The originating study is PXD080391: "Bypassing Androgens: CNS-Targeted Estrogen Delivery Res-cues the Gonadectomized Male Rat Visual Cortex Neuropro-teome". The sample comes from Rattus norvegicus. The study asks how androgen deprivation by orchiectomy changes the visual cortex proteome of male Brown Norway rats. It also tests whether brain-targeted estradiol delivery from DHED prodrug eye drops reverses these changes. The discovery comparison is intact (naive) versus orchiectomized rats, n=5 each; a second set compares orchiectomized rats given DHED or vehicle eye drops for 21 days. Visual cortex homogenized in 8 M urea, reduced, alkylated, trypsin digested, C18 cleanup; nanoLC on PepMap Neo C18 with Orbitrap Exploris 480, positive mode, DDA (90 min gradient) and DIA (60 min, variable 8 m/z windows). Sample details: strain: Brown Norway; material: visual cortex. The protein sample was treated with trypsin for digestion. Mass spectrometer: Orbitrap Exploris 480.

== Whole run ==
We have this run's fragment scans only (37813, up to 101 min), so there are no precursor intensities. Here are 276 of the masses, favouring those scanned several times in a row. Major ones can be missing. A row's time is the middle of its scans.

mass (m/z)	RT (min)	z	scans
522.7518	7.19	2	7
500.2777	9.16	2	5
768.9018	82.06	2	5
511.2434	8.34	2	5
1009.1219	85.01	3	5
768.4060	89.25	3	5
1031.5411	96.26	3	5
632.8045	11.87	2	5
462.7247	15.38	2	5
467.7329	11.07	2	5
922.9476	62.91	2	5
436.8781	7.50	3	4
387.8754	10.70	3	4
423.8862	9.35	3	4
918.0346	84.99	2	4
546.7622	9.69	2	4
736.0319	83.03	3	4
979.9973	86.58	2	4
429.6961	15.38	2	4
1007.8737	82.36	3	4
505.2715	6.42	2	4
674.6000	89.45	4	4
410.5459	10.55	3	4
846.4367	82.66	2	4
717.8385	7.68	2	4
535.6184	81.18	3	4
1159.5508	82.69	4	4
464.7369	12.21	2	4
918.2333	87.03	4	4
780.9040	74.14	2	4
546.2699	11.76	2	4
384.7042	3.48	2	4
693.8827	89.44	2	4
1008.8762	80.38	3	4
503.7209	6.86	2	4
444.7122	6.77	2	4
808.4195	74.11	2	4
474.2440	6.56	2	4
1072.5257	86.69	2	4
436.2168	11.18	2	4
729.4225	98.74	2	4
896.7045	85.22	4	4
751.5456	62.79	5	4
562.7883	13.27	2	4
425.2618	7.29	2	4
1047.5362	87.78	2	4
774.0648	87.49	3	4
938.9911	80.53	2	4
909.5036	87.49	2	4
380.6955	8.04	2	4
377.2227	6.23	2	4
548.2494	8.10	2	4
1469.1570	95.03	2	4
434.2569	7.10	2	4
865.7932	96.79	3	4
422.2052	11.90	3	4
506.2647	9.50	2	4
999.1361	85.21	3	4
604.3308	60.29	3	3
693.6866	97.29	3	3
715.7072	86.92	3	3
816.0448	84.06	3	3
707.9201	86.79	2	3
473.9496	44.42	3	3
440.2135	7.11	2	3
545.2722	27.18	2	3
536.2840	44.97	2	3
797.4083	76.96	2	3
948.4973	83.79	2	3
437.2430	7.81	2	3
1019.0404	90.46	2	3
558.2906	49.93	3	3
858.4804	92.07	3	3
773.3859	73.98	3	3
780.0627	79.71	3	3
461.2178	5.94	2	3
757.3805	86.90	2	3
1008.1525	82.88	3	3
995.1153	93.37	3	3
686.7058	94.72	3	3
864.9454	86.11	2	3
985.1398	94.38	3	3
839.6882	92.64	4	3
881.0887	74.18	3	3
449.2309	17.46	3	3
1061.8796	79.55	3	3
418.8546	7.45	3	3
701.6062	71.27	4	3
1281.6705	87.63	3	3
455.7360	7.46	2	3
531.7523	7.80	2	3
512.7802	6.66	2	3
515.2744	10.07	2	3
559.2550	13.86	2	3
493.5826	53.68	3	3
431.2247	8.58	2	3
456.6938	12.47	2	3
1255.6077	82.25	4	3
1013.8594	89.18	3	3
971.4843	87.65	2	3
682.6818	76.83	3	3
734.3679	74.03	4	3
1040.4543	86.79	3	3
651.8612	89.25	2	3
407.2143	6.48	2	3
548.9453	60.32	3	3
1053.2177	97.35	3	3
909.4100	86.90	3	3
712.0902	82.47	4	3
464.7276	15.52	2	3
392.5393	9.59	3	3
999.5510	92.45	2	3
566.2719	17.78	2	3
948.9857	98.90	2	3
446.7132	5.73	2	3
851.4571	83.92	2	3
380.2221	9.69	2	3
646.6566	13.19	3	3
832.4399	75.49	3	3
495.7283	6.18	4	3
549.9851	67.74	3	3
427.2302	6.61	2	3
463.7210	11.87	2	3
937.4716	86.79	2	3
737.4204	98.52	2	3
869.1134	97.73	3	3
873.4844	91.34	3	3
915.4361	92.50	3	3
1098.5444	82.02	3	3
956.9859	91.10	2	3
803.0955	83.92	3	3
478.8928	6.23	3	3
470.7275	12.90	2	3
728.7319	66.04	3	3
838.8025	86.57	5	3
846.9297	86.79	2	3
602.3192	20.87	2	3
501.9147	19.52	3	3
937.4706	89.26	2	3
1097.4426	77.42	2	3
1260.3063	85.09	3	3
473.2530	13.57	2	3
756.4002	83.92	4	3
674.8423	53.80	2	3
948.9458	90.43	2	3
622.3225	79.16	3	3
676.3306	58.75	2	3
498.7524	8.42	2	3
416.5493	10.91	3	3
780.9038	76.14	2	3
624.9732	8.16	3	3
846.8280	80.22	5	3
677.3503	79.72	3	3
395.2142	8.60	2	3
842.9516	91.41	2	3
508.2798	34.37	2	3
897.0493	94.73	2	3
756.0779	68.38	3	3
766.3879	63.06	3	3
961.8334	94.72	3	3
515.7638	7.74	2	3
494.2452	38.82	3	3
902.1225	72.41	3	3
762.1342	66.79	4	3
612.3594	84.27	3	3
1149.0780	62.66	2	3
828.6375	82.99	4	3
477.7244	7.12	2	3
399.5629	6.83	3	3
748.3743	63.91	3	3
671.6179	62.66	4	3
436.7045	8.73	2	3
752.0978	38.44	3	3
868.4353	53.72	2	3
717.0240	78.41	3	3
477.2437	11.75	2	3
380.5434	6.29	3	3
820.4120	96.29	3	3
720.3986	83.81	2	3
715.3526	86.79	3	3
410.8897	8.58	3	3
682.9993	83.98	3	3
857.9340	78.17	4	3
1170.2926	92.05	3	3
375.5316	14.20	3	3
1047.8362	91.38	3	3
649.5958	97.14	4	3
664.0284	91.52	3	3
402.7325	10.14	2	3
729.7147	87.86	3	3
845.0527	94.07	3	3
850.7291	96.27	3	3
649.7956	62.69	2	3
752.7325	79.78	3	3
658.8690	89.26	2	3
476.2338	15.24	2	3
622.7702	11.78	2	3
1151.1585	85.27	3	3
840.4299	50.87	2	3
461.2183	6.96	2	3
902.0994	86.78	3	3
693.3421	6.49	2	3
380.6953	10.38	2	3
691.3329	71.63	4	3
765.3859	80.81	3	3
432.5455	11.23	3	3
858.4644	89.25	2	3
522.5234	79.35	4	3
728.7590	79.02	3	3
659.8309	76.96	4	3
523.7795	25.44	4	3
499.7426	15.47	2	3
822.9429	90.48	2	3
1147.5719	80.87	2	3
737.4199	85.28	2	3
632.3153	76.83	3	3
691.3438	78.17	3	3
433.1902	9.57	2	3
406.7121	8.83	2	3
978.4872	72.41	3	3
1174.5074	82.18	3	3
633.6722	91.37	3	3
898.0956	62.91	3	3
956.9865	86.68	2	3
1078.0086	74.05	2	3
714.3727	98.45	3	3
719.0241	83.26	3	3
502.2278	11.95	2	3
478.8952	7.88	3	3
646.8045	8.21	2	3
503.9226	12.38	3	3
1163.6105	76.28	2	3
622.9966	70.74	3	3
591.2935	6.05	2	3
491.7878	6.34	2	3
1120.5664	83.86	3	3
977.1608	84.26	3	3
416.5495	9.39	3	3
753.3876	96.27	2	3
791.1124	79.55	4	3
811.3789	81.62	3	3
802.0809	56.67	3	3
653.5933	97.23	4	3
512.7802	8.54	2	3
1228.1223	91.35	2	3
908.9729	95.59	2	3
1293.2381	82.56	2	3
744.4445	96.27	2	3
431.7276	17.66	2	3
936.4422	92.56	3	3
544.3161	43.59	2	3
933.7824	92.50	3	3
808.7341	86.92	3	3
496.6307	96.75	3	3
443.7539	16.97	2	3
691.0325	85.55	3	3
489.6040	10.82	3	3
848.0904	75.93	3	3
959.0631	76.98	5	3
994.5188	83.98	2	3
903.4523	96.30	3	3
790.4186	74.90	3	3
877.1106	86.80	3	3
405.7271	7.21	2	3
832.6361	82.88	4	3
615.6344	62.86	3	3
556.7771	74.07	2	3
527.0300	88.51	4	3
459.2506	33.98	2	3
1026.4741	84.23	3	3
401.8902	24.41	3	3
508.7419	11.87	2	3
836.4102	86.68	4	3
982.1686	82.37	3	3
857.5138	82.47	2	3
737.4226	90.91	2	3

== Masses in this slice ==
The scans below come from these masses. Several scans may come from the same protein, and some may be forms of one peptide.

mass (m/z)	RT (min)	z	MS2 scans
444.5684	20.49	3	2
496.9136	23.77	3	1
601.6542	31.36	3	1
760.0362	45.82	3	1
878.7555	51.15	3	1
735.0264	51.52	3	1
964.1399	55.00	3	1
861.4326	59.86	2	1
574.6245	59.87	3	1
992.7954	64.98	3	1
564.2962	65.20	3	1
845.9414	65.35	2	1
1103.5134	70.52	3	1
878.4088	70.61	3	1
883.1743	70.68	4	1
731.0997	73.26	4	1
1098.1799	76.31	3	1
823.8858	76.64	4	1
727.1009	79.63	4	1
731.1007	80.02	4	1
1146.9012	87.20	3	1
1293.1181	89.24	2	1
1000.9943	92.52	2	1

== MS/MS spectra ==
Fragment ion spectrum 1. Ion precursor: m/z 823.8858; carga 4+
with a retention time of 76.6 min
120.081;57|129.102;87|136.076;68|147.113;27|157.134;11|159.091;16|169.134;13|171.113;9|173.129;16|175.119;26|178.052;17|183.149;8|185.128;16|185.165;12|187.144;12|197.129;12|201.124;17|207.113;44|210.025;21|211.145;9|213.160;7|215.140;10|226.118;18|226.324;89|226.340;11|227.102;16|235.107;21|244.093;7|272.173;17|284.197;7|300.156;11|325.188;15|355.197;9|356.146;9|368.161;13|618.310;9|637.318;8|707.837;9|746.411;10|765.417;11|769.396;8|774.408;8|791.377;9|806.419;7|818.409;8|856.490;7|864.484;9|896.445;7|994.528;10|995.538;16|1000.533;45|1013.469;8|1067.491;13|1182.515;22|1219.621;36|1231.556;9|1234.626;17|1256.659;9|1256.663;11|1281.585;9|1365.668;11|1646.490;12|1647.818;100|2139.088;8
Best hit: VTEGSQPFAPVFFQSDDKMSLQDTSGSATSK (tentative)
Fragment assignments:
147.113,y(1)
637.318,y(7)
201.124,b(2)
129.102,y(1)-18
159.091,y(3)-18(2+)
173.129,a(2)
120.081,Imm-F
Probably mixed in: FGYVDFESAEDLEK (2+, m/z 824.87): b(3) 368.161, y(7) 791.377, y(9) 1067.491, y(10) 1182.515, y(11) 1281.585

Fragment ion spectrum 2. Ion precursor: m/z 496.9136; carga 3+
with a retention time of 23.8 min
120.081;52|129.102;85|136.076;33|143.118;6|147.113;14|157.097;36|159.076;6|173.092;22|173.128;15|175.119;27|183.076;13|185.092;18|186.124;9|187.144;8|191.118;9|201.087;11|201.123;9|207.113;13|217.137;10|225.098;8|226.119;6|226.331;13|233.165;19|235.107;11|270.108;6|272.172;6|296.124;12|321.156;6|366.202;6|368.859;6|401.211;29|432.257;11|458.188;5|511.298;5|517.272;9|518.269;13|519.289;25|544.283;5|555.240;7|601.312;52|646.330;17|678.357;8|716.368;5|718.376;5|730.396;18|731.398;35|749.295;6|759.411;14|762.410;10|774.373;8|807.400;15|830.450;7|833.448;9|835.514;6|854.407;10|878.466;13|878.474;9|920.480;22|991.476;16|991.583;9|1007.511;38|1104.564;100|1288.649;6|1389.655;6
Best hit: EASPPSSADKSGLSR (confident)
Fragment assignments:
175.119,y(1)
432.257,y(4)
519.289,y(5)
762.410,y(7)
833.448,y(8)
920.480,y(9)
1007.511,y(10)
1104.564,y(11)
601.312,y(12)(2+)
401.211,y(12)(3+)
1288.649,y(13)
201.087,b(2)
183.076,b(2)-18
270.108,b(3)-18
173.092,a(2)
458.188,int(PSSAD)
555.240,int(PPSSAD)

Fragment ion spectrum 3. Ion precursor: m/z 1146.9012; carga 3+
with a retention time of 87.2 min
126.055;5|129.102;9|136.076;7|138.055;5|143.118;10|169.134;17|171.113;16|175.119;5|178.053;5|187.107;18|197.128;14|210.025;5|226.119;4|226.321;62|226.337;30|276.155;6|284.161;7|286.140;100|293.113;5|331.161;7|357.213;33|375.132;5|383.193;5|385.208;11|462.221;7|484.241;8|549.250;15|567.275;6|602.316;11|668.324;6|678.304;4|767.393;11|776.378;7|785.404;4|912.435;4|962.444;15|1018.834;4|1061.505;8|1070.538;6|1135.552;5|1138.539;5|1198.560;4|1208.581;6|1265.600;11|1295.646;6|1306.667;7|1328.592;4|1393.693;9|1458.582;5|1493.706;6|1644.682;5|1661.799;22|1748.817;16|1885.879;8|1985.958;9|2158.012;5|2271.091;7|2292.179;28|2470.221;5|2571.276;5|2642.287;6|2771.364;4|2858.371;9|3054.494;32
Best hit: VADVPVSEATTVLGDVHSPAVEGFVGENISGEEK (confident)
Fragment assignments:
276.155,y(2)
462.221,y(4)
549.250,y(5)
776.378,y(7)
962.444,y(9)
1061.505,y(10)
1208.581,y(11)
1265.600,y(12)
1493.706,y(14)
1661.799,y(16)
1748.817,y(17)
1885.879,y(18)
1135.552,y(22)(2+)
2470.221,y(24)
2571.276,y(25)
2642.287,y(26)
2771.364,y(27)
2858.371,y(28)
3054.494,y(30)
171.113,b(2)
286.140,b(3)
385.208,b(4)
1070.538,b(11)
129.102,y(1)-18
143.118,a(2)
357.213,a(4)
169.134,int(VP-28)
187.107,int(VS)
197.128,int(VP)
284.161,int(PVS)
383.193,int(ADVP)
484.241,int(PVSEA)

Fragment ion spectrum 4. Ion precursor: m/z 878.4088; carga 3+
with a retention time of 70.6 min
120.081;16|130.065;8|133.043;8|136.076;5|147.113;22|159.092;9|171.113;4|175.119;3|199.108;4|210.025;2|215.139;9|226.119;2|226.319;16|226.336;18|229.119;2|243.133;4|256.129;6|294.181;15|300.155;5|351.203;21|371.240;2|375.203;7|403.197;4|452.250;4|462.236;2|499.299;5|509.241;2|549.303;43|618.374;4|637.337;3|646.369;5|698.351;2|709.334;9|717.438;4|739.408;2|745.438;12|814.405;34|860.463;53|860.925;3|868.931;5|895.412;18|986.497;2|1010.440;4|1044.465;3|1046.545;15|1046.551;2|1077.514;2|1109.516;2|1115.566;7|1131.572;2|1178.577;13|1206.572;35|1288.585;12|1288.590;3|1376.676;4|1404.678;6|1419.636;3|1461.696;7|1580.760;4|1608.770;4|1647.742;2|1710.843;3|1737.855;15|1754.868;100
Best hit: LEGAGSATVAEVEMPFYEDKSGMSK (fairly confident)
Fragment assignments:
147.113,y(1)
509.241,y(5)
637.337,y(6)
1044.465,y(9)
1288.590,y(11)
1419.636,y(12)
1647.742,y(14)
243.133,b(2)
300.155,b(3)
986.497,b(11)
215.139,a(2)
120.081,Imm-F
136.076,Imm-Y
Probably mixed in: RTIQFVDWC(cam)PTGFK (2+, m/z 877.94): y(2) 294.181, y(3) 351.203, b(3) 371.240, y(4) 452.250, b(4) 499.299, y(5) 549.303, b(5) 646.369, y(6) 709.334, b(6) 745.438, b(7) 860.463, y(7) 895.412, y(8) 1010.440, b(8) 1046.545, y(9) 1109.516, b(9) 1206.572, b(11) 1404.678, b(12) 1461.696, b(13) 1608.770

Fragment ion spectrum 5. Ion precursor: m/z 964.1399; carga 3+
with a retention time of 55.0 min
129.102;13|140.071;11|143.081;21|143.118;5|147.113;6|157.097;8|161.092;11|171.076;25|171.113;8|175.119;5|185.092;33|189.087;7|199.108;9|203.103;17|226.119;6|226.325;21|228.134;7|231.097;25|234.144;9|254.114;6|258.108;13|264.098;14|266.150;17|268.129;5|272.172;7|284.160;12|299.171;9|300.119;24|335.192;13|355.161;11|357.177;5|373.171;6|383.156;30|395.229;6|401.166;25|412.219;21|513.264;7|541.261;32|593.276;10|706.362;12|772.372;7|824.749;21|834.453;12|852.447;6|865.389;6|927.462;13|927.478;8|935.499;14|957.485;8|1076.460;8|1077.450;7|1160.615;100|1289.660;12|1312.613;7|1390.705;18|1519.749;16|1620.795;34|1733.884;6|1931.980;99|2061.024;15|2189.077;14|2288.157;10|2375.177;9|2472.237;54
Best hit: ETSTPSVQEPTLTETEPQTKLEETSK (confident)
Fragment assignments:
147.113,y(1)
234.144,y(2)
335.192,y(3)
593.276,y(5)
706.362,y(6)
834.453,y(7)
935.499,y(8)
1160.615,y(10)
1289.660,y(11)
1390.705,y(12)
1519.749,y(13)
1620.795,y(14)
1733.884,y(15)
1931.980,y(17)
2061.024,y(18)
2189.077,y(19)
2288.157,y(20)
2375.177,y(21)
2472.237,y(22)
231.097,b(2)
129.102,y(1)-18
957.485,y(17)-18(2+)
300.119,b(3)-18
401.166,b(4)-18
203.103,a(2)
157.097,int(PS-28)
161.092,int(TS-28)
171.076,int(TS-18)
171.113,int(TP-28)
185.092,int(PS)
189.087,int(TS)
199.108,int(TP)
226.119,int(PQ)
228.134,int(VQ)
258.108,int(QE)
266.150,int(PSV-18)
284.160,int(PSV)
355.161,int(QEP)
357.177,int(VQE)
373.171,int(STPS)
412.219,int(PSVQ)
541.261,int(PSVQE)

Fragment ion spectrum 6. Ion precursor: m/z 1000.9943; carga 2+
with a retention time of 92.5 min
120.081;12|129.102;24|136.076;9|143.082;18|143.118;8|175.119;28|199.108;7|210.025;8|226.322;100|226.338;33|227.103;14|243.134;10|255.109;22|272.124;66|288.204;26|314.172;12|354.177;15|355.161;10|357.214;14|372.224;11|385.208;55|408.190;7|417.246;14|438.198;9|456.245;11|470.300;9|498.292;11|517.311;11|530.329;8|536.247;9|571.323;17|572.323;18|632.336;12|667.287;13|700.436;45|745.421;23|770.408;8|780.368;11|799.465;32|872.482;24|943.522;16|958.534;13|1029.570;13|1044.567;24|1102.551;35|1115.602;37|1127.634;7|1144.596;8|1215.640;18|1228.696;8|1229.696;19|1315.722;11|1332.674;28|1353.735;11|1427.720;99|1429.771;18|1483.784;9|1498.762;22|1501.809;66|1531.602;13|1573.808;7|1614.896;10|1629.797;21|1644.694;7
Best hit: NGTVMAPDLPEMLDLAGTR (confident)
Fragment assignments:
175.119,y(1)
517.311,y(5)
632.336,y(6)
745.421,y(7)
1102.551,y(10)
1215.640,y(11)
1427.720,y(13)
1498.762,y(14)
1629.797,y(15)
255.109,b(3)-18
354.177,b(4)-18
355.161,b(4)-17
Probably mixed in: AAELIANSLATAGDGLIELR (2+, m/z 999.55): b(2) 143.082, b(3) 272.124, y(2) 288.204, b(4) 385.208, y(3) 417.246, b(5) 498.292, y(4) 530.329, y(6) 700.436, b(8) 770.408, y(8) 872.482, y(9) 943.522, y(10) 1044.567, y(11) 1115.602, y(12) 1228.696, y(13) 1315.722, y(14) 1429.771

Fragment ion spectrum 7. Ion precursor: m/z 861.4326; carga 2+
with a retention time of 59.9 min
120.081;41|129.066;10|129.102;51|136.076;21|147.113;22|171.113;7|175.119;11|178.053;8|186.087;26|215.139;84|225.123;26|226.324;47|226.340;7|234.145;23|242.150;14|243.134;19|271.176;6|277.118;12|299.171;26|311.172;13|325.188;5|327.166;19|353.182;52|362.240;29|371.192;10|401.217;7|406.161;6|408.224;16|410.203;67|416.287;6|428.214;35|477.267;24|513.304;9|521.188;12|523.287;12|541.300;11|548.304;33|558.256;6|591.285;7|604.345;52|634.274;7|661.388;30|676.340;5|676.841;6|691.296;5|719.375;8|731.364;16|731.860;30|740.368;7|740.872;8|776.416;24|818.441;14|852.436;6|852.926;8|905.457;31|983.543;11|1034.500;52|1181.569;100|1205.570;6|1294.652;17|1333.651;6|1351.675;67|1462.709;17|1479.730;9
Best hit: EIQGLFEEDIADKSK (confident)
Fragment assignments:
147.113,y(1)
234.145,y(2)
362.240,y(3)
477.267,y(4)
548.304,y(5)
661.388,y(6)
776.416,y(7)
905.457,y(8)
1034.500,y(9)
1181.569,y(10)
591.285,y(10)(2+)
1294.652,y(11)
1351.675,y(12)
676.340,y(12)(2+)
1479.730,y(13)
740.368,y(13)(2+)
243.134,b(2)
371.192,b(3)
428.214,b(4)
541.300,b(5)
129.102,y(1)-18
1462.709,y(13)-17
731.364,y(13)-18(2+)
731.860,y(13)-17(2+)
225.123,b(2)-18
353.182,b(3)-18
410.203,b(4)-18
523.287,b(5)-18
215.139,a(2)
513.304,a(5)
852.926,precursor-17(2+)
171.113,int(GL)
186.087,int(QG)
242.150,int(IQ)
277.118,int(FE)
299.171,int(IQG)
406.161,int(FEE)
521.188,int(FEED)
120.081,Imm-F
676.841,y(12)(2+) isotope
740.872,y(13)(2+) isotope

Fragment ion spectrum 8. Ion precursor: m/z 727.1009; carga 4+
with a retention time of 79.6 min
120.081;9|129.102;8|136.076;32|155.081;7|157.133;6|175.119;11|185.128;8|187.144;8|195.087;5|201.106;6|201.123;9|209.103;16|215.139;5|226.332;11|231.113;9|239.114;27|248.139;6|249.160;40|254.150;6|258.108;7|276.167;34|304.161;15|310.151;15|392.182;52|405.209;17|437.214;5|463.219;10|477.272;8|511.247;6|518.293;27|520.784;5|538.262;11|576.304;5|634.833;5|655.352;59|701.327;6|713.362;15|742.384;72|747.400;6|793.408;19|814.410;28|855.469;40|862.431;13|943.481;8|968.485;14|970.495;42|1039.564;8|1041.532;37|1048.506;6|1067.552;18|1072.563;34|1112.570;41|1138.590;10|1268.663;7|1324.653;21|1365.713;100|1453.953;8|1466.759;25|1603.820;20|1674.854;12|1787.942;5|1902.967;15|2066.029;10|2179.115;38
Best hit: QFDSPMPSPFHGGSFTLPLDTVKDER (tentative)
Fragment assignments:
175.119,y(1)
304.161,y(2)
747.400,y(6)
862.431,y(7)
1072.563,y(9)
248.139,a(2)
120.081,Imm-F

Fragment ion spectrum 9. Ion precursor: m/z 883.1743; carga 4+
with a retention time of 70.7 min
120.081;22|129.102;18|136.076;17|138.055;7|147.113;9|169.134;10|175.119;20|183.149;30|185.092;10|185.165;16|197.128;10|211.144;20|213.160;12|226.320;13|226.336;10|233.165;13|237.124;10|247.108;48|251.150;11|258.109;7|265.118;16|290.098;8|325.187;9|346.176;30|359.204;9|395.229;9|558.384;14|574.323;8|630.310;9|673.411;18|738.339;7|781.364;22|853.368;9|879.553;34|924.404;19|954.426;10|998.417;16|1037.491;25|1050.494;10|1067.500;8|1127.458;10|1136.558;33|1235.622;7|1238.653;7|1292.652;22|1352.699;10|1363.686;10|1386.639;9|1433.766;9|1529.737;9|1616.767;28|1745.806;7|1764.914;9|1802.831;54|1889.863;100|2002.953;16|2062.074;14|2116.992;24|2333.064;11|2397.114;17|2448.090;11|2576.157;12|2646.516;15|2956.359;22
Best hit: YTVPLPSPVQDSENLSGESGSFYEGTDDKVRR (confident)
Fragment assignments:
175.119,y(1)
558.384,y(4)
673.411,y(5)
1529.737,y(13)
1616.767,y(14)
1745.806,y(15)
1802.831,y(16)
1889.863,y(17)
2002.953,y(18)
2116.992,y(19)
2333.064,y(21)
2448.090,y(22)
2576.157,y(23)
1386.639,y(25)(2+)
2956.359,y(27)
265.118,b(2)
574.323,b(5)
1050.494,y(19)-17(2+)
247.108,b(2)-18
346.176,b(3)-18
237.124,a(2)
169.134,int(VP-28)
183.149,int(PL-28)
185.092,int(PS)
197.128,int(VP)
211.144,int(PL)
325.187,int(PVQ)
395.229,int(PLPS)
120.081,Imm-F
136.076,Imm-Y

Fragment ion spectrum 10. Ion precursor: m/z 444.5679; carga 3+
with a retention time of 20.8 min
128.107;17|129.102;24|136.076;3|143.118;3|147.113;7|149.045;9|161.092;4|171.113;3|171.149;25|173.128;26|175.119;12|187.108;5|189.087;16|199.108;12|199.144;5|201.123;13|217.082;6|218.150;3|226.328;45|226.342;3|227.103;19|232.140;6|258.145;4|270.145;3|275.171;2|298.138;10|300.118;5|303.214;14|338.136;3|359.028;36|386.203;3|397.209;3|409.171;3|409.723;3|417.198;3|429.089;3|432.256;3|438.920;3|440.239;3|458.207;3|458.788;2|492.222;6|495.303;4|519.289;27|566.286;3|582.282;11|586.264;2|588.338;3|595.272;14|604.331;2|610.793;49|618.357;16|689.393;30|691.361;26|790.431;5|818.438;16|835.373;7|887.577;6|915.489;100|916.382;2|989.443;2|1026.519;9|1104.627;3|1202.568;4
Best hit: VTSEPEAVSEKR (fairly confident)
Fragment assignments:
175.119,y(1)
303.214,y(2)
432.256,y(3)
519.289,y(4)
618.357,y(5)
689.393,y(6)
818.438,y(7)
409.723,y(7)(2+)
915.489,y(8)
566.286,y(10)(2+)
201.123,b(2)
417.198,b(4)
1026.519,y(9)-18
270.145,b(3)-18
173.128,a(2)
258.145,int(AVS)
298.138,int(PEA)
397.209,int(PEAV)

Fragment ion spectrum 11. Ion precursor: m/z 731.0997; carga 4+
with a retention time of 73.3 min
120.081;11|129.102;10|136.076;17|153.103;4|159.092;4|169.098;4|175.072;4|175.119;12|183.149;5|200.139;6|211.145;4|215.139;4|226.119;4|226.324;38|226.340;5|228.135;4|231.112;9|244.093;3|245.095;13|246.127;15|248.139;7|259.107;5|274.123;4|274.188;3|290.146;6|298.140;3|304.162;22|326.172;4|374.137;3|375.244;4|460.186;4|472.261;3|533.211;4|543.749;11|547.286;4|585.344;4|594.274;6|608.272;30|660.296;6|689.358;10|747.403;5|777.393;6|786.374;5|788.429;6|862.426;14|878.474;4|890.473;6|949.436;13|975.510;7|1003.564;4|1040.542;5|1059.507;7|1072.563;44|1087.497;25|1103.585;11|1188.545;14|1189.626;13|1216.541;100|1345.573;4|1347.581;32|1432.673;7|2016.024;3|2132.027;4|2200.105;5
Best hit: QFDSPM(ox)PSPFHGGSFTLPLDTVKDER (fairly confident)
Fragment assignments:
175.119,y(1)
304.162,y(2)
547.286,y(4)
747.403,y(6)
862.426,y(7)
975.510,y(8)
1072.563,y(9)
2016.024,y(18)
2200.105,y(20)
259.107,b(2)-17
374.137,b(3)-17
460.186,b(4)-18
248.139,a(2)
326.172,int(PLD)
120.081,Imm-F
Probably mixed in: C(cam)LGELIC(cam)TLNAAK (2+, m/z 731.87): b(2) 274.123, y(7) 777.393, y(8) 890.473, y(9) 1003.564, y(11) 1189.626

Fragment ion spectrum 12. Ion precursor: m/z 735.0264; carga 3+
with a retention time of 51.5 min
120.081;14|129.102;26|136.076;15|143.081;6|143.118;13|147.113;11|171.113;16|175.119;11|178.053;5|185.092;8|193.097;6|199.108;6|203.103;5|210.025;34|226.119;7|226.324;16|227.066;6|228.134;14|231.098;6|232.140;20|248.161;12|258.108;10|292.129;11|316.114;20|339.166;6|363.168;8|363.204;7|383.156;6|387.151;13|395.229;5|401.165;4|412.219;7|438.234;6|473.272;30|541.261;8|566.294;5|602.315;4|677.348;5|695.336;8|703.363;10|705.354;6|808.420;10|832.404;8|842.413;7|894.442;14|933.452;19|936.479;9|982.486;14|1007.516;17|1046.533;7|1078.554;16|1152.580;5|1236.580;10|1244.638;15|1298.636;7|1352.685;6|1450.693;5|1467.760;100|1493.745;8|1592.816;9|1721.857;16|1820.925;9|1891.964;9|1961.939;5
Against scan 5, the neutral mass is about 687.34 Da lighter. Recurring here: that scan's b(2) and y(1). Moved by the same mass: that scan's y(8) to 248.161 (y(2) here), y(10) to 473.272 (y(4) here), y(11) to 602.315 (y(5) here), y(12) to 703.363 (y(6) here), y(13) to 832.404 (y(7) here).
Best hit: ETSTPSVQEPTLTETEPQTK (confident)
Fragment assignments:
147.113,y(1)
248.161,y(2)
473.272,y(4)
602.315,y(5)
703.363,y(6)
832.404,y(7)
933.452,y(8)
1046.533,y(9)
1244.638,y(11)
231.098,b(2)
129.102,y(1)-18
228.134,y(4)-18(2+)
401.165,b(4)-18
203.103,a(2)

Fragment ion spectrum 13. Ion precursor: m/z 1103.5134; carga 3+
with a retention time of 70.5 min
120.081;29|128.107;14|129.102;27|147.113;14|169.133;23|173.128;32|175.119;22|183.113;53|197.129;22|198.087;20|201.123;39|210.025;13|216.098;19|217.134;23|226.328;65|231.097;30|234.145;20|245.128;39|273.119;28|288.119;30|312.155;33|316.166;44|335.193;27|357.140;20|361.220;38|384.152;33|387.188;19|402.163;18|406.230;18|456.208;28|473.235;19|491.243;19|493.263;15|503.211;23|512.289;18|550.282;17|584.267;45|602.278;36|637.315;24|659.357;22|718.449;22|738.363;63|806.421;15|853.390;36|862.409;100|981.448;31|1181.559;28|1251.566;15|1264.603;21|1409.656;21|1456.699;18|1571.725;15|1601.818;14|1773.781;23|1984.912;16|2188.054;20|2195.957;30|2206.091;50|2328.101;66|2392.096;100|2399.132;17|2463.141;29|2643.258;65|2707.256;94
Best hit: VTEGSQPFAPVFFQSDDKM(ox)SLQDTSGSATSK (confident)
Fragment assignments:
147.113,y(1)
234.145,y(2)
335.193,y(3)
406.230,y(4)
493.263,y(5)
550.282,y(6)
637.315,y(7)
738.363,y(8)
853.390,y(9)
981.448,y(10)
1181.559,y(12)
1456.699,y(14)
1571.725,y(15)
1773.781,y(17)
2392.096,y(22)
2463.141,y(23)
2707.256,y(25)
201.123,b(2)
387.188,b(4)
602.278,b(6)
2328.101,b(21)
129.102,y(1)-18
1264.603,y(13)-64
1984.912,y(19)-64
2399.132,y(23)-64
2643.258,y(25)-64
1409.656,y(26)-17(2+)
183.113,b(2)-18
312.155,b(3)-18
456.208,b(5)-18
584.267,b(6)-18
173.128,a(2)
169.133,int(PV-28)
197.129,int(PV)
198.087,int(SQ-18)
216.098,int(SQ)
217.134,int(PF-28)
231.097,int(TE)
245.128,int(PF)
273.119,int(GSQ)
288.119,int(TEG)
316.166,int(PFA)
402.163,int(EGSQ)
512.289,int(PFAPV)
659.357,int(PFAPVF)
120.081,Imm-F

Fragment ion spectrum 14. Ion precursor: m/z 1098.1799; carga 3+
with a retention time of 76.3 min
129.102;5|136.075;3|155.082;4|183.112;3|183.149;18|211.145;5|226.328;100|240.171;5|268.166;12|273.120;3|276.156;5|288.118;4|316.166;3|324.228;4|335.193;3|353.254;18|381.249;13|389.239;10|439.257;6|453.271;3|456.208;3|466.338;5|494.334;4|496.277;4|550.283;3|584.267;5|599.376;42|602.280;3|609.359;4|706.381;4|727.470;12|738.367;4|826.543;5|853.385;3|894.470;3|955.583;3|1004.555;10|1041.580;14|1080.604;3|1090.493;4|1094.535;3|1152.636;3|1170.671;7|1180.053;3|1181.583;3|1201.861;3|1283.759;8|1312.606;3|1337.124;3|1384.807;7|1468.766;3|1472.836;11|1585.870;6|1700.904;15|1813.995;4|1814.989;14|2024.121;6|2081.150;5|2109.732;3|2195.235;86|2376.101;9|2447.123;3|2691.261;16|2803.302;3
Compared with scan 13, the neutral mass is about 16.00 Da lighter. The peaks in common include scan 13's b(6), y(3), y(6), y(8) and y(9). Moved by the same mass: that scan's y(22) to 2376.101, y(23) to 2447.123, y(25) to 2691.261.
Best hit: VTEGSQPFAPVFFQSDDKMSLQDTSGSATSK (fairly confident)
Fragment assignments:
335.193,y(3)
550.283,y(6)
738.367,y(8)
853.385,y(9)
1094.535,y(11)
1312.606,y(13)
1090.493,y(20)(2+)
2376.101,y(22)
2447.123,y(23)
2691.261,y(25)
602.280,b(6)
129.102,y(1)-18
1180.053,y(22)-17(2+)
1337.124,y(25)-18(2+)
183.112,b(2)-18
456.208,b(5)-18
584.267,b(6)-18
Probably mixed in: IGPILDNSTLQSEVKPILEK (2+, m/z 1097.62): b(3) 268.166, y(2) 276.156, b(4) 381.249, y(3) 389.239, b(5) 494.334, y(5) 599.376, b(6) 609.359, y(6) 727.470, y(7) 826.543, y(8) 955.583, y(10) 1170.671, y(11) 1283.759, y(12) 1384.807, y(14) 1585.870, y(15) 1700.904, y(16) 1813.995, y(18) 2024.121, y(19) 2081.150

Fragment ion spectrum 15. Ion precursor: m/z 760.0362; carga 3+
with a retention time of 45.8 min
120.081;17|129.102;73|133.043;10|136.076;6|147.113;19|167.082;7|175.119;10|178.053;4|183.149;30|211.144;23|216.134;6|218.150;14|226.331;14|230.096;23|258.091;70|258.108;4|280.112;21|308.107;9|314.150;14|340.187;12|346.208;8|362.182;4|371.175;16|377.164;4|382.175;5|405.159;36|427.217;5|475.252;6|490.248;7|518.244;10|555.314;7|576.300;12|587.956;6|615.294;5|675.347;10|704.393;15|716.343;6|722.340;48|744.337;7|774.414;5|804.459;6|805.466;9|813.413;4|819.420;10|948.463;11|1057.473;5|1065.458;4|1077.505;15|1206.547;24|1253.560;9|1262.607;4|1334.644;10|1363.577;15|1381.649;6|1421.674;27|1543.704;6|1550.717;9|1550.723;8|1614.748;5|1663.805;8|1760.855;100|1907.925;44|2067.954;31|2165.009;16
Best hit: IPC(cam)FPIESKEEEDKTEQAK (confident)
Fragment assignments:
147.113,y(1)
218.150,y(2)
346.208,y(3)
475.252,y(4)
576.300,y(5)
704.393,y(6)
819.420,y(7)
948.463,y(8)
1077.505,y(9)
1206.547,y(10)
1334.644,y(11)
1421.674,y(12)
1550.717,y(13)
1663.805,y(14)
1760.855,y(15)
1907.925,y(16)
2067.954,y(17)
2165.009,y(18)
722.340,y(18)(3+)
211.144,b(2)
371.175,b(3)
518.244,b(4)
615.294,b(5)
129.102,y(1)-18
183.149,a(2)
490.248,a(4)
216.134,int(SK)
230.096,int(PC(cam)-28)
258.091,int(PC(cam))
258.108,int(EQ)
280.112,int(C(cam)F-28)
308.107,int(C(cam)F)
340.187,int(PIE)
405.159,int(PC(cam)F)
427.217,int(PIES)
555.314,int(PIESK)
744.337,int(PC(cam)FPIE)
120.081,Imm-F
133.043,Imm-C(cam)

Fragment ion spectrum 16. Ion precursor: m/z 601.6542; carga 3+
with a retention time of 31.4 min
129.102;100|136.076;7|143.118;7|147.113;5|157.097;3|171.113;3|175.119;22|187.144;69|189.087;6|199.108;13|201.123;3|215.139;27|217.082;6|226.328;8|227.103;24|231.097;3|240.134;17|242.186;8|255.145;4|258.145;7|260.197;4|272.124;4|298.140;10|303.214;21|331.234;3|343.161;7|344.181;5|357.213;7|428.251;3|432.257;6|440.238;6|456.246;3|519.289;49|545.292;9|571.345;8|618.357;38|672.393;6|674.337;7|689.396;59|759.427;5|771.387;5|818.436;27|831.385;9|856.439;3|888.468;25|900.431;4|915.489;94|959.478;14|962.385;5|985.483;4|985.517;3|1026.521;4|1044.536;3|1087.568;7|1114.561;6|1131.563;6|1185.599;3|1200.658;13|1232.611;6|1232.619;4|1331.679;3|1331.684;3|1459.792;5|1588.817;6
Compared with scan 10, this peptide measures about 471.26 Da heavier. The peaks in common include that scan's y(1), y(2), y(3), y(4), y(5), y(6), y(7) and y(8). Shifted by that mass: scan 10's b(2) to 672.393 (b(6) here), b(4) to 888.468 (b(8) here).
Best hit: TLEKVTSEPEAVSEKR (confident)
Fragment assignments:
175.119,y(1)
303.214,y(2)
432.257,y(3)
519.289,y(4)
618.357,y(5)
689.396,y(6)
818.436,y(7)
915.489,y(8)
1044.536,y(9)
1131.563,y(10)
1232.611,y(11)
1331.679,y(12)
1588.817,y(14)
215.139,b(2)
344.181,b(3)
571.345,b(5)
672.393,b(6)
759.427,b(7)
888.468,b(8)
985.517,b(9)
1114.561,b(10)
1185.599,b(11)
1026.521,y(9)-18
187.144,a(2)
143.118,int(AV-28)
171.113,int(AV)
189.087,int(TS)
199.108,int(EP-28)
201.123,int(VT)
217.082,int(SE)
227.103,int(EP)
240.134,int(EK-18)
258.145,int(EK)
298.140,int(PEA)
357.213,int(EKV)

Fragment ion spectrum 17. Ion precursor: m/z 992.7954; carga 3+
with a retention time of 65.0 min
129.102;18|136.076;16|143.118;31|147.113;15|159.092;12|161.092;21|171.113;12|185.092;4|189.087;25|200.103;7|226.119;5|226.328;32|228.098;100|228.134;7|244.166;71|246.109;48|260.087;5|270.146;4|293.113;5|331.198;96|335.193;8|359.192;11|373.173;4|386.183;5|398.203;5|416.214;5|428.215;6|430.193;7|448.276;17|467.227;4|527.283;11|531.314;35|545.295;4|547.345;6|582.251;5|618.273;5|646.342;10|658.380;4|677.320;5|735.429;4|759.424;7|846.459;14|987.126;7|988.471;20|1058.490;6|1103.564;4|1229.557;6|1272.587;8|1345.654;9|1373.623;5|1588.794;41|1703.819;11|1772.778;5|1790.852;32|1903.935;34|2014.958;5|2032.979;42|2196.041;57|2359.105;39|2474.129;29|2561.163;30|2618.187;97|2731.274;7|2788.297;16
Best hit: STGLGSDYYELSDSRGNAQESLDTVSPK (confident)
Fragment assignments:
147.113,y(1)
244.166,y(2)
331.198,y(3)
531.314,y(5)
646.342,y(6)
759.424,y(7)
846.459,y(8)
1103.564,y(10)
1345.654,y(13)
1588.794,y(15)
1703.819,y(16)
1790.852,y(17)
1903.935,y(18)
2032.979,y(19)
2196.041,y(20)
2359.105,y(21)
2474.129,y(22)
2561.163,y(23)
2618.187,y(24)
2731.274,y(25)
2788.297,y(26)
189.087,b(2)
246.109,b(3)
359.192,b(4)
416.214,b(5)
618.273,b(7)
129.102,y(1)-18
2014.958,y(19)-18
228.098,b(3)-18
398.203,b(5)-18
161.092,a(2)
987.126,precursor-17(3+)
143.118,int(GL-28)
171.113,int(GL)
185.092,int(SP)
200.103,int(AQ)
228.134,int(GLG)
260.087,int(GSD)
293.113,int(YE)
373.173,int(LGSD)
136.076,Imm-Y

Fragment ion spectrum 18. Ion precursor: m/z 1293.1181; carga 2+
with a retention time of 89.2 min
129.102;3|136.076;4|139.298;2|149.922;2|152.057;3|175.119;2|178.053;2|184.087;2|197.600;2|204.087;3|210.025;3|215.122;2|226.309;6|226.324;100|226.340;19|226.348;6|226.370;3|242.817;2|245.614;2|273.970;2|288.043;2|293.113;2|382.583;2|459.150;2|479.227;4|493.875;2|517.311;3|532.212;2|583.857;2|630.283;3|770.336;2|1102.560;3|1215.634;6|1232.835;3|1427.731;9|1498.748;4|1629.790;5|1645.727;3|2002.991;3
Against scan 6, the neutral mass is about 584.25 Da heavier. The peaks in common include that scan's y(1), y(5), y(10), y(11), y(13), y(14) and y(15).
Best hit: EYYKN(deam)GTVMAPDLPEMLDLAGTR (fairly confident)
Fragment assignments:
175.119,y(1)
517.311,y(5)
1102.560,y(10)
1215.634,y(11)
1427.731,y(13)
1498.748,y(14)
1629.790,y(15)
293.113,b(2)
136.076,Imm-Y

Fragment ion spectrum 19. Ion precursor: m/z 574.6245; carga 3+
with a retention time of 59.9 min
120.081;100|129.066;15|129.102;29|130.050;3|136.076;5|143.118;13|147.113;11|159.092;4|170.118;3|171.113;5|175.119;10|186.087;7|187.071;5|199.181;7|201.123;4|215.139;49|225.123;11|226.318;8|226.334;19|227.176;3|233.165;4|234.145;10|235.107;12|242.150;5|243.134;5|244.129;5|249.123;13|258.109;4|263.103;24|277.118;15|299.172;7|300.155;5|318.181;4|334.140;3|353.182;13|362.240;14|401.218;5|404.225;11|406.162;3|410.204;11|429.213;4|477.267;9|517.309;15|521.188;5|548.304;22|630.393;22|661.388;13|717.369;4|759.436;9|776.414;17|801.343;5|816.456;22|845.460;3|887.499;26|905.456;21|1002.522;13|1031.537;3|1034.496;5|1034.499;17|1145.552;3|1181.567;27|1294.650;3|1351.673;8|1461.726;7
The same neutral mass as scan 7, at another charge and at about the same time. Shared peaks include scan 7's y(5), y(6), y(7), y(8), y(9), y(10), y(11) and y(12).
Best hit: EIQGLFEEDIADKSK (confident)
Fragment assignments:
147.113,y(1)
234.145,y(2)
362.240,y(3)
477.267,y(4)
548.304,y(5)
661.388,y(6)
776.414,y(7)
905.456,y(8)
1034.499,y(9)
1181.567,y(10)
1294.650,y(11)
1351.673,y(12)
243.134,b(2)
129.102,y(1)-18
1461.726,y(13)-18
225.123,b(2)-18
353.182,b(3)-18
410.204,b(4)-18
215.139,a(2)
143.118,int(GL-28)
171.113,int(GL)
186.087,int(QG)
187.071,int(AD)
242.150,int(IQ)
244.129,int(DK)
249.123,int(FE-28)
277.118,int(FE)
299.172,int(IQG)
300.155,int(DIA)
318.181,int(GLF)
406.162,int(FEE)
521.188,int(FEED)
120.081,Imm-F
Probably mixed in: FDAGELITQR (2+, m/z 575.30): y(1) 175.119, b(2) 263.103, b(3) 334.140, y(3) 404.225, y(4) 517.309, y(5) 630.393, y(6) 759.436, y(7) 816.456, y(8) 887.499, y(9) 1002.522

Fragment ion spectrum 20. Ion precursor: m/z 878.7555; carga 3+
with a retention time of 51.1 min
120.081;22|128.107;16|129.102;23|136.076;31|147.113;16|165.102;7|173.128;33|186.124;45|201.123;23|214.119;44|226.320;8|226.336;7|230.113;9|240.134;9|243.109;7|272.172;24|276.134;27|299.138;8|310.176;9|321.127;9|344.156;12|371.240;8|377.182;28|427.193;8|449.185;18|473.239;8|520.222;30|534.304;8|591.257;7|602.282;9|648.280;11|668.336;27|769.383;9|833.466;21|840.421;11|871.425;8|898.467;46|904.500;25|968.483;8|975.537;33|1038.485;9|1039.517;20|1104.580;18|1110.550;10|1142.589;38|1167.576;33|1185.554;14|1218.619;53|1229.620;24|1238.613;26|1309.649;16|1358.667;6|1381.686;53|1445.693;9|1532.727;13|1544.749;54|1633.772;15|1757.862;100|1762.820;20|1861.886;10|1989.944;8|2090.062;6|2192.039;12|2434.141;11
Best hit: VTGGQTTQVETSSESPFPAKEYYK (confident)
Fragment assignments:
147.113,y(1)
310.176,y(2)
473.239,y(3)
602.282,y(4)
898.467,y(7)
1142.589,y(9)
1229.620,y(10)
1358.667,y(11)
1445.693,y(12)
1532.727,y(13)
1633.772,y(14)
1762.820,y(15)
1861.886,y(16)
1989.944,y(17)
2192.039,y(19)
2434.141,y(22)
201.123,b(2)
129.102,y(1)-18
240.134,b(3)-18
173.128,a(2)
243.109,int(GGQ)
344.156,int(TGGQ)
120.081,Imm-F
136.076,Imm-Y

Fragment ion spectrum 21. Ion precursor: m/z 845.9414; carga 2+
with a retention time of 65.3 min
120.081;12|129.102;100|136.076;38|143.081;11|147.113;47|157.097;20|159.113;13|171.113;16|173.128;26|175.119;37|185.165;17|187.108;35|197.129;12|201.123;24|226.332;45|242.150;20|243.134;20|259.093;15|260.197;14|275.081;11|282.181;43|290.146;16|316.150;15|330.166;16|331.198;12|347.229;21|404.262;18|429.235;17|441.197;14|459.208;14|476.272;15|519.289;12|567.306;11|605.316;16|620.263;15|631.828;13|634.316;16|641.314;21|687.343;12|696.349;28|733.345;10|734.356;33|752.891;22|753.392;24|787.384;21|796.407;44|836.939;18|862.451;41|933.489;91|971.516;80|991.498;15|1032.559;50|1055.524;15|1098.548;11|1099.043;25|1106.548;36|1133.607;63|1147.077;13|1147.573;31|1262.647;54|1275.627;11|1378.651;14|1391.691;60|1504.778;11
Best hit: VSIEETVAKEEESLK (confident)
Fragment assignments:
147.113,y(1)
260.197,y(2)
347.229,y(3)
476.272,y(4)
605.316,y(5)
734.356,y(6)
862.451,y(7)
933.489,y(8)
1032.559,y(9)
1133.607,y(10)
567.306,y(10)(2+)
1262.647,y(11)
631.828,y(11)(2+)
1391.691,y(12)
696.349,y(12)(2+)
1504.778,y(13)
752.891,y(13)(2+)
796.407,y(14)(2+)
187.108,b(2)
429.235,b(4)
129.102,y(1)-18
687.343,y(12)-18(2+)
282.181,b(3)-18
641.314,b(6)-18
159.113,a(2)
836.939,precursor-18(2+)
171.113,int(VA)
173.128,int(SI-28)
201.123,int(SI)
243.134,int(IE)
259.093,int(EE)
330.166,int(SIE)
459.208,int(SIEE)
753.392,y(13)(2+) isotope
Probably mixed in: AAVPSGASTGIYEALELRDNDKTR (3+, m/z 845.43): b(2) 143.081, y(1) 175.119, b(3) 242.150, y(3) 404.262, y(4) 519.289, b(14) 1275.627

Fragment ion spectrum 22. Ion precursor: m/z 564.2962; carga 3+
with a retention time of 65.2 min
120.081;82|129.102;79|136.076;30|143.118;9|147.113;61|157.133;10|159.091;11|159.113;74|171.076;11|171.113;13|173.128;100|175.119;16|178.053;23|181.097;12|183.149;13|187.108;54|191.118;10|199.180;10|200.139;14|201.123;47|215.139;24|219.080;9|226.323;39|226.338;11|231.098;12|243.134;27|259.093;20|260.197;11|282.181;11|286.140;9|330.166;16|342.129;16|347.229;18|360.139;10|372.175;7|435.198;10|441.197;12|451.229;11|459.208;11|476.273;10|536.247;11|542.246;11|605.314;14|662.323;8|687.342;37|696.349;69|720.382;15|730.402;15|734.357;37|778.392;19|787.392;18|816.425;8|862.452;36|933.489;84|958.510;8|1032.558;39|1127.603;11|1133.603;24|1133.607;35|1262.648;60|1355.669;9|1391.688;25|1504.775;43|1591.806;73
Same neutral mass as scan 21, at another charge and at about the same time. The peaks in common include that scan's y(7), y(8), y(9), y(10), y(11), y(12), y(12)(2+) and y(13).
Best hit: VSIEETVAKEEESLK (confident)
Fragment assignments:
147.113,y(1)
260.197,y(2)
347.229,y(3)
476.273,y(4)
605.314,y(5)
734.357,y(6)
862.452,y(7)
933.489,y(8)
1032.558,y(9)
1133.603,y(10)
1262.648,y(11)
1391.688,y(12)
696.349,y(12)(2+)
1504.775,y(13)
1591.806,y(14)
187.108,b(2)
129.102,y(1)-18
687.342,y(12)-18(2+)
282.181,b(3)-18
159.113,a(2)
143.118,int(VA-28)
171.113,int(VA)
173.128,int(SI-28)
200.139,int(AK)
201.123,int(SI)
215.139,int(IE-28)
231.098,int(ET)
243.134,int(IE)
259.093,int(EE)
330.166,int(SIE)
342.129,int(EET-18)
360.139,int(EET)
372.175,int(IEE)
459.208,int(SIEE)

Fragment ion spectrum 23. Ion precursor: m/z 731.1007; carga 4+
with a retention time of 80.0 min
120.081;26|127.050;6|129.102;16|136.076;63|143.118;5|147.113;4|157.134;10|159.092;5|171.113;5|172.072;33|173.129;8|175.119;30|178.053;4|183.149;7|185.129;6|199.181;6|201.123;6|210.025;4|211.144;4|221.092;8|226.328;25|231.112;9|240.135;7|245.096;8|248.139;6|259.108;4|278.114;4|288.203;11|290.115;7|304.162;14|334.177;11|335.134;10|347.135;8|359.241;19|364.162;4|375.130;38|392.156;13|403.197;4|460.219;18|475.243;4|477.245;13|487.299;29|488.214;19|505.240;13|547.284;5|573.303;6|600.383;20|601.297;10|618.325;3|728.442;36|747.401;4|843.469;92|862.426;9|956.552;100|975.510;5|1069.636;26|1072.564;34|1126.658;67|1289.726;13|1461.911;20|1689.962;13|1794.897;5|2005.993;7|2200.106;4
Same precursor as scan 11, but 7 min later. The peaks in common include that scan's y(1), y(2), y(4), y(6), y(7), y(8), y(9) and y(20).
Best hit: QFDSPM(ox)PSPFHGGSFTLPLDTVKDER (fairly confident)
Fragment assignments:
175.119,y(1)
304.162,y(2)
547.284,y(4)
747.401,y(6)
862.426,y(7)
975.510,y(8)
1072.564,y(9)
2200.106,y(20)
259.108,b(2)-17
248.139,a(2)
120.081,Imm-F
Probably mixed in: GNYGLLDQIQALR (2+, m/z 730.90): b(2) 172.072, y(2) 288.203, b(3) 335.134, y(3) 359.241, b(4) 392.156, y(4) 487.299, b(5) 505.240, y(5) 600.383, b(6) 618.325, y(6) 728.442, y(7) 843.469, y(8) 956.552, y(9) 1069.636, y(10) 1126.658, y(11) 1289.726

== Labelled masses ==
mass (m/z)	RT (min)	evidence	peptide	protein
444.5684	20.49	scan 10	VTSEPEAVSEKR	Map2
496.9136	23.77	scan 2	EASPPSSADKSGLSR	Map2
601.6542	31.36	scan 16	TLEKVTSEPEAVSEKR	Map2
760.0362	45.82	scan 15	IPC(cam)FPIESKEEEDKTEQAK	Map2
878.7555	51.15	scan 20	VTGGQTTQVETSSESPFPAKEYYK	Map2
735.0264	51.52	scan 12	ETSTPSVQEPTLTETEPQTK	Map2
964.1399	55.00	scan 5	ETSTPSVQEPTLTETEPQTKLEETSK	Map2
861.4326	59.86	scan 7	EIQGLFEEDIADKSK	Map2
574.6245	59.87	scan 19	EIQGLFEEDIADKSK	Map2
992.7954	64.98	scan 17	STGLGSDYYELSDSRGNAQESLDTVSPK	Map2
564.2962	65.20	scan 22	VSIEETVAKEEESLK	Map2
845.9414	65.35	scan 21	VSIEETVAKEEESLK	Map2
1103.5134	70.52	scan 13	VTEGSQPFAPVFFQSDDKM(ox)SLQDTSGSATSK	Map2
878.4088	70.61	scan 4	LEGAGSATVAEVEMPFYEDKSGMSK	Map2
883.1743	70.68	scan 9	YTVPLPSPVQDSENLSGESGSFYEGTDDKVRR	Map2
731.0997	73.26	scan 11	QFDSPM(ox)PSPFHGGSFTLPLDTVKDER	Map2
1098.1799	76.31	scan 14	VTEGSQPFAPVFFQSDDKMSLQDTSGSATSK	Map2
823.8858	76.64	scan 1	VTEGSQPFAPVFFQSDDKMSLQDTSGSATSK (uncertain)	Map2, if the peptide is right
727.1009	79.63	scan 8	QFDSPMPSPFHGGSFTLPLDTVKDER (uncertain)	Map2, if the peptide is right
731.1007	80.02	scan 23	QFDSPM(ox)PSPFHGGSFTLPLDTVKDER	Map2
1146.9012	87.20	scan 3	VADVPVSEATTVLGDVHSPAVEGFVGENISGEEK	Map2
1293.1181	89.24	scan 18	EYYKN(deam)GTVMAPDLPEMLDLAGTR	Map2
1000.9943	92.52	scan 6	NGTVMAPDLPEMLDLAGTR	Map2

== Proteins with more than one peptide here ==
- Scans 2, 3, 4, 5, 6, 7, 9, 10, 11, 12, 13, 14, 15, 16, 17, 18, 19, 20, 21, 22 and 23: 17 peptides of Microtubule-associated protein 2 (Map2, P15146). These scans cover residues 308-364, 380-413, 422-462, 516-571, 585-612, 759-820, 878-909 and 937-951 of its 1861 residues. Scans 1 and 8 may belong here too.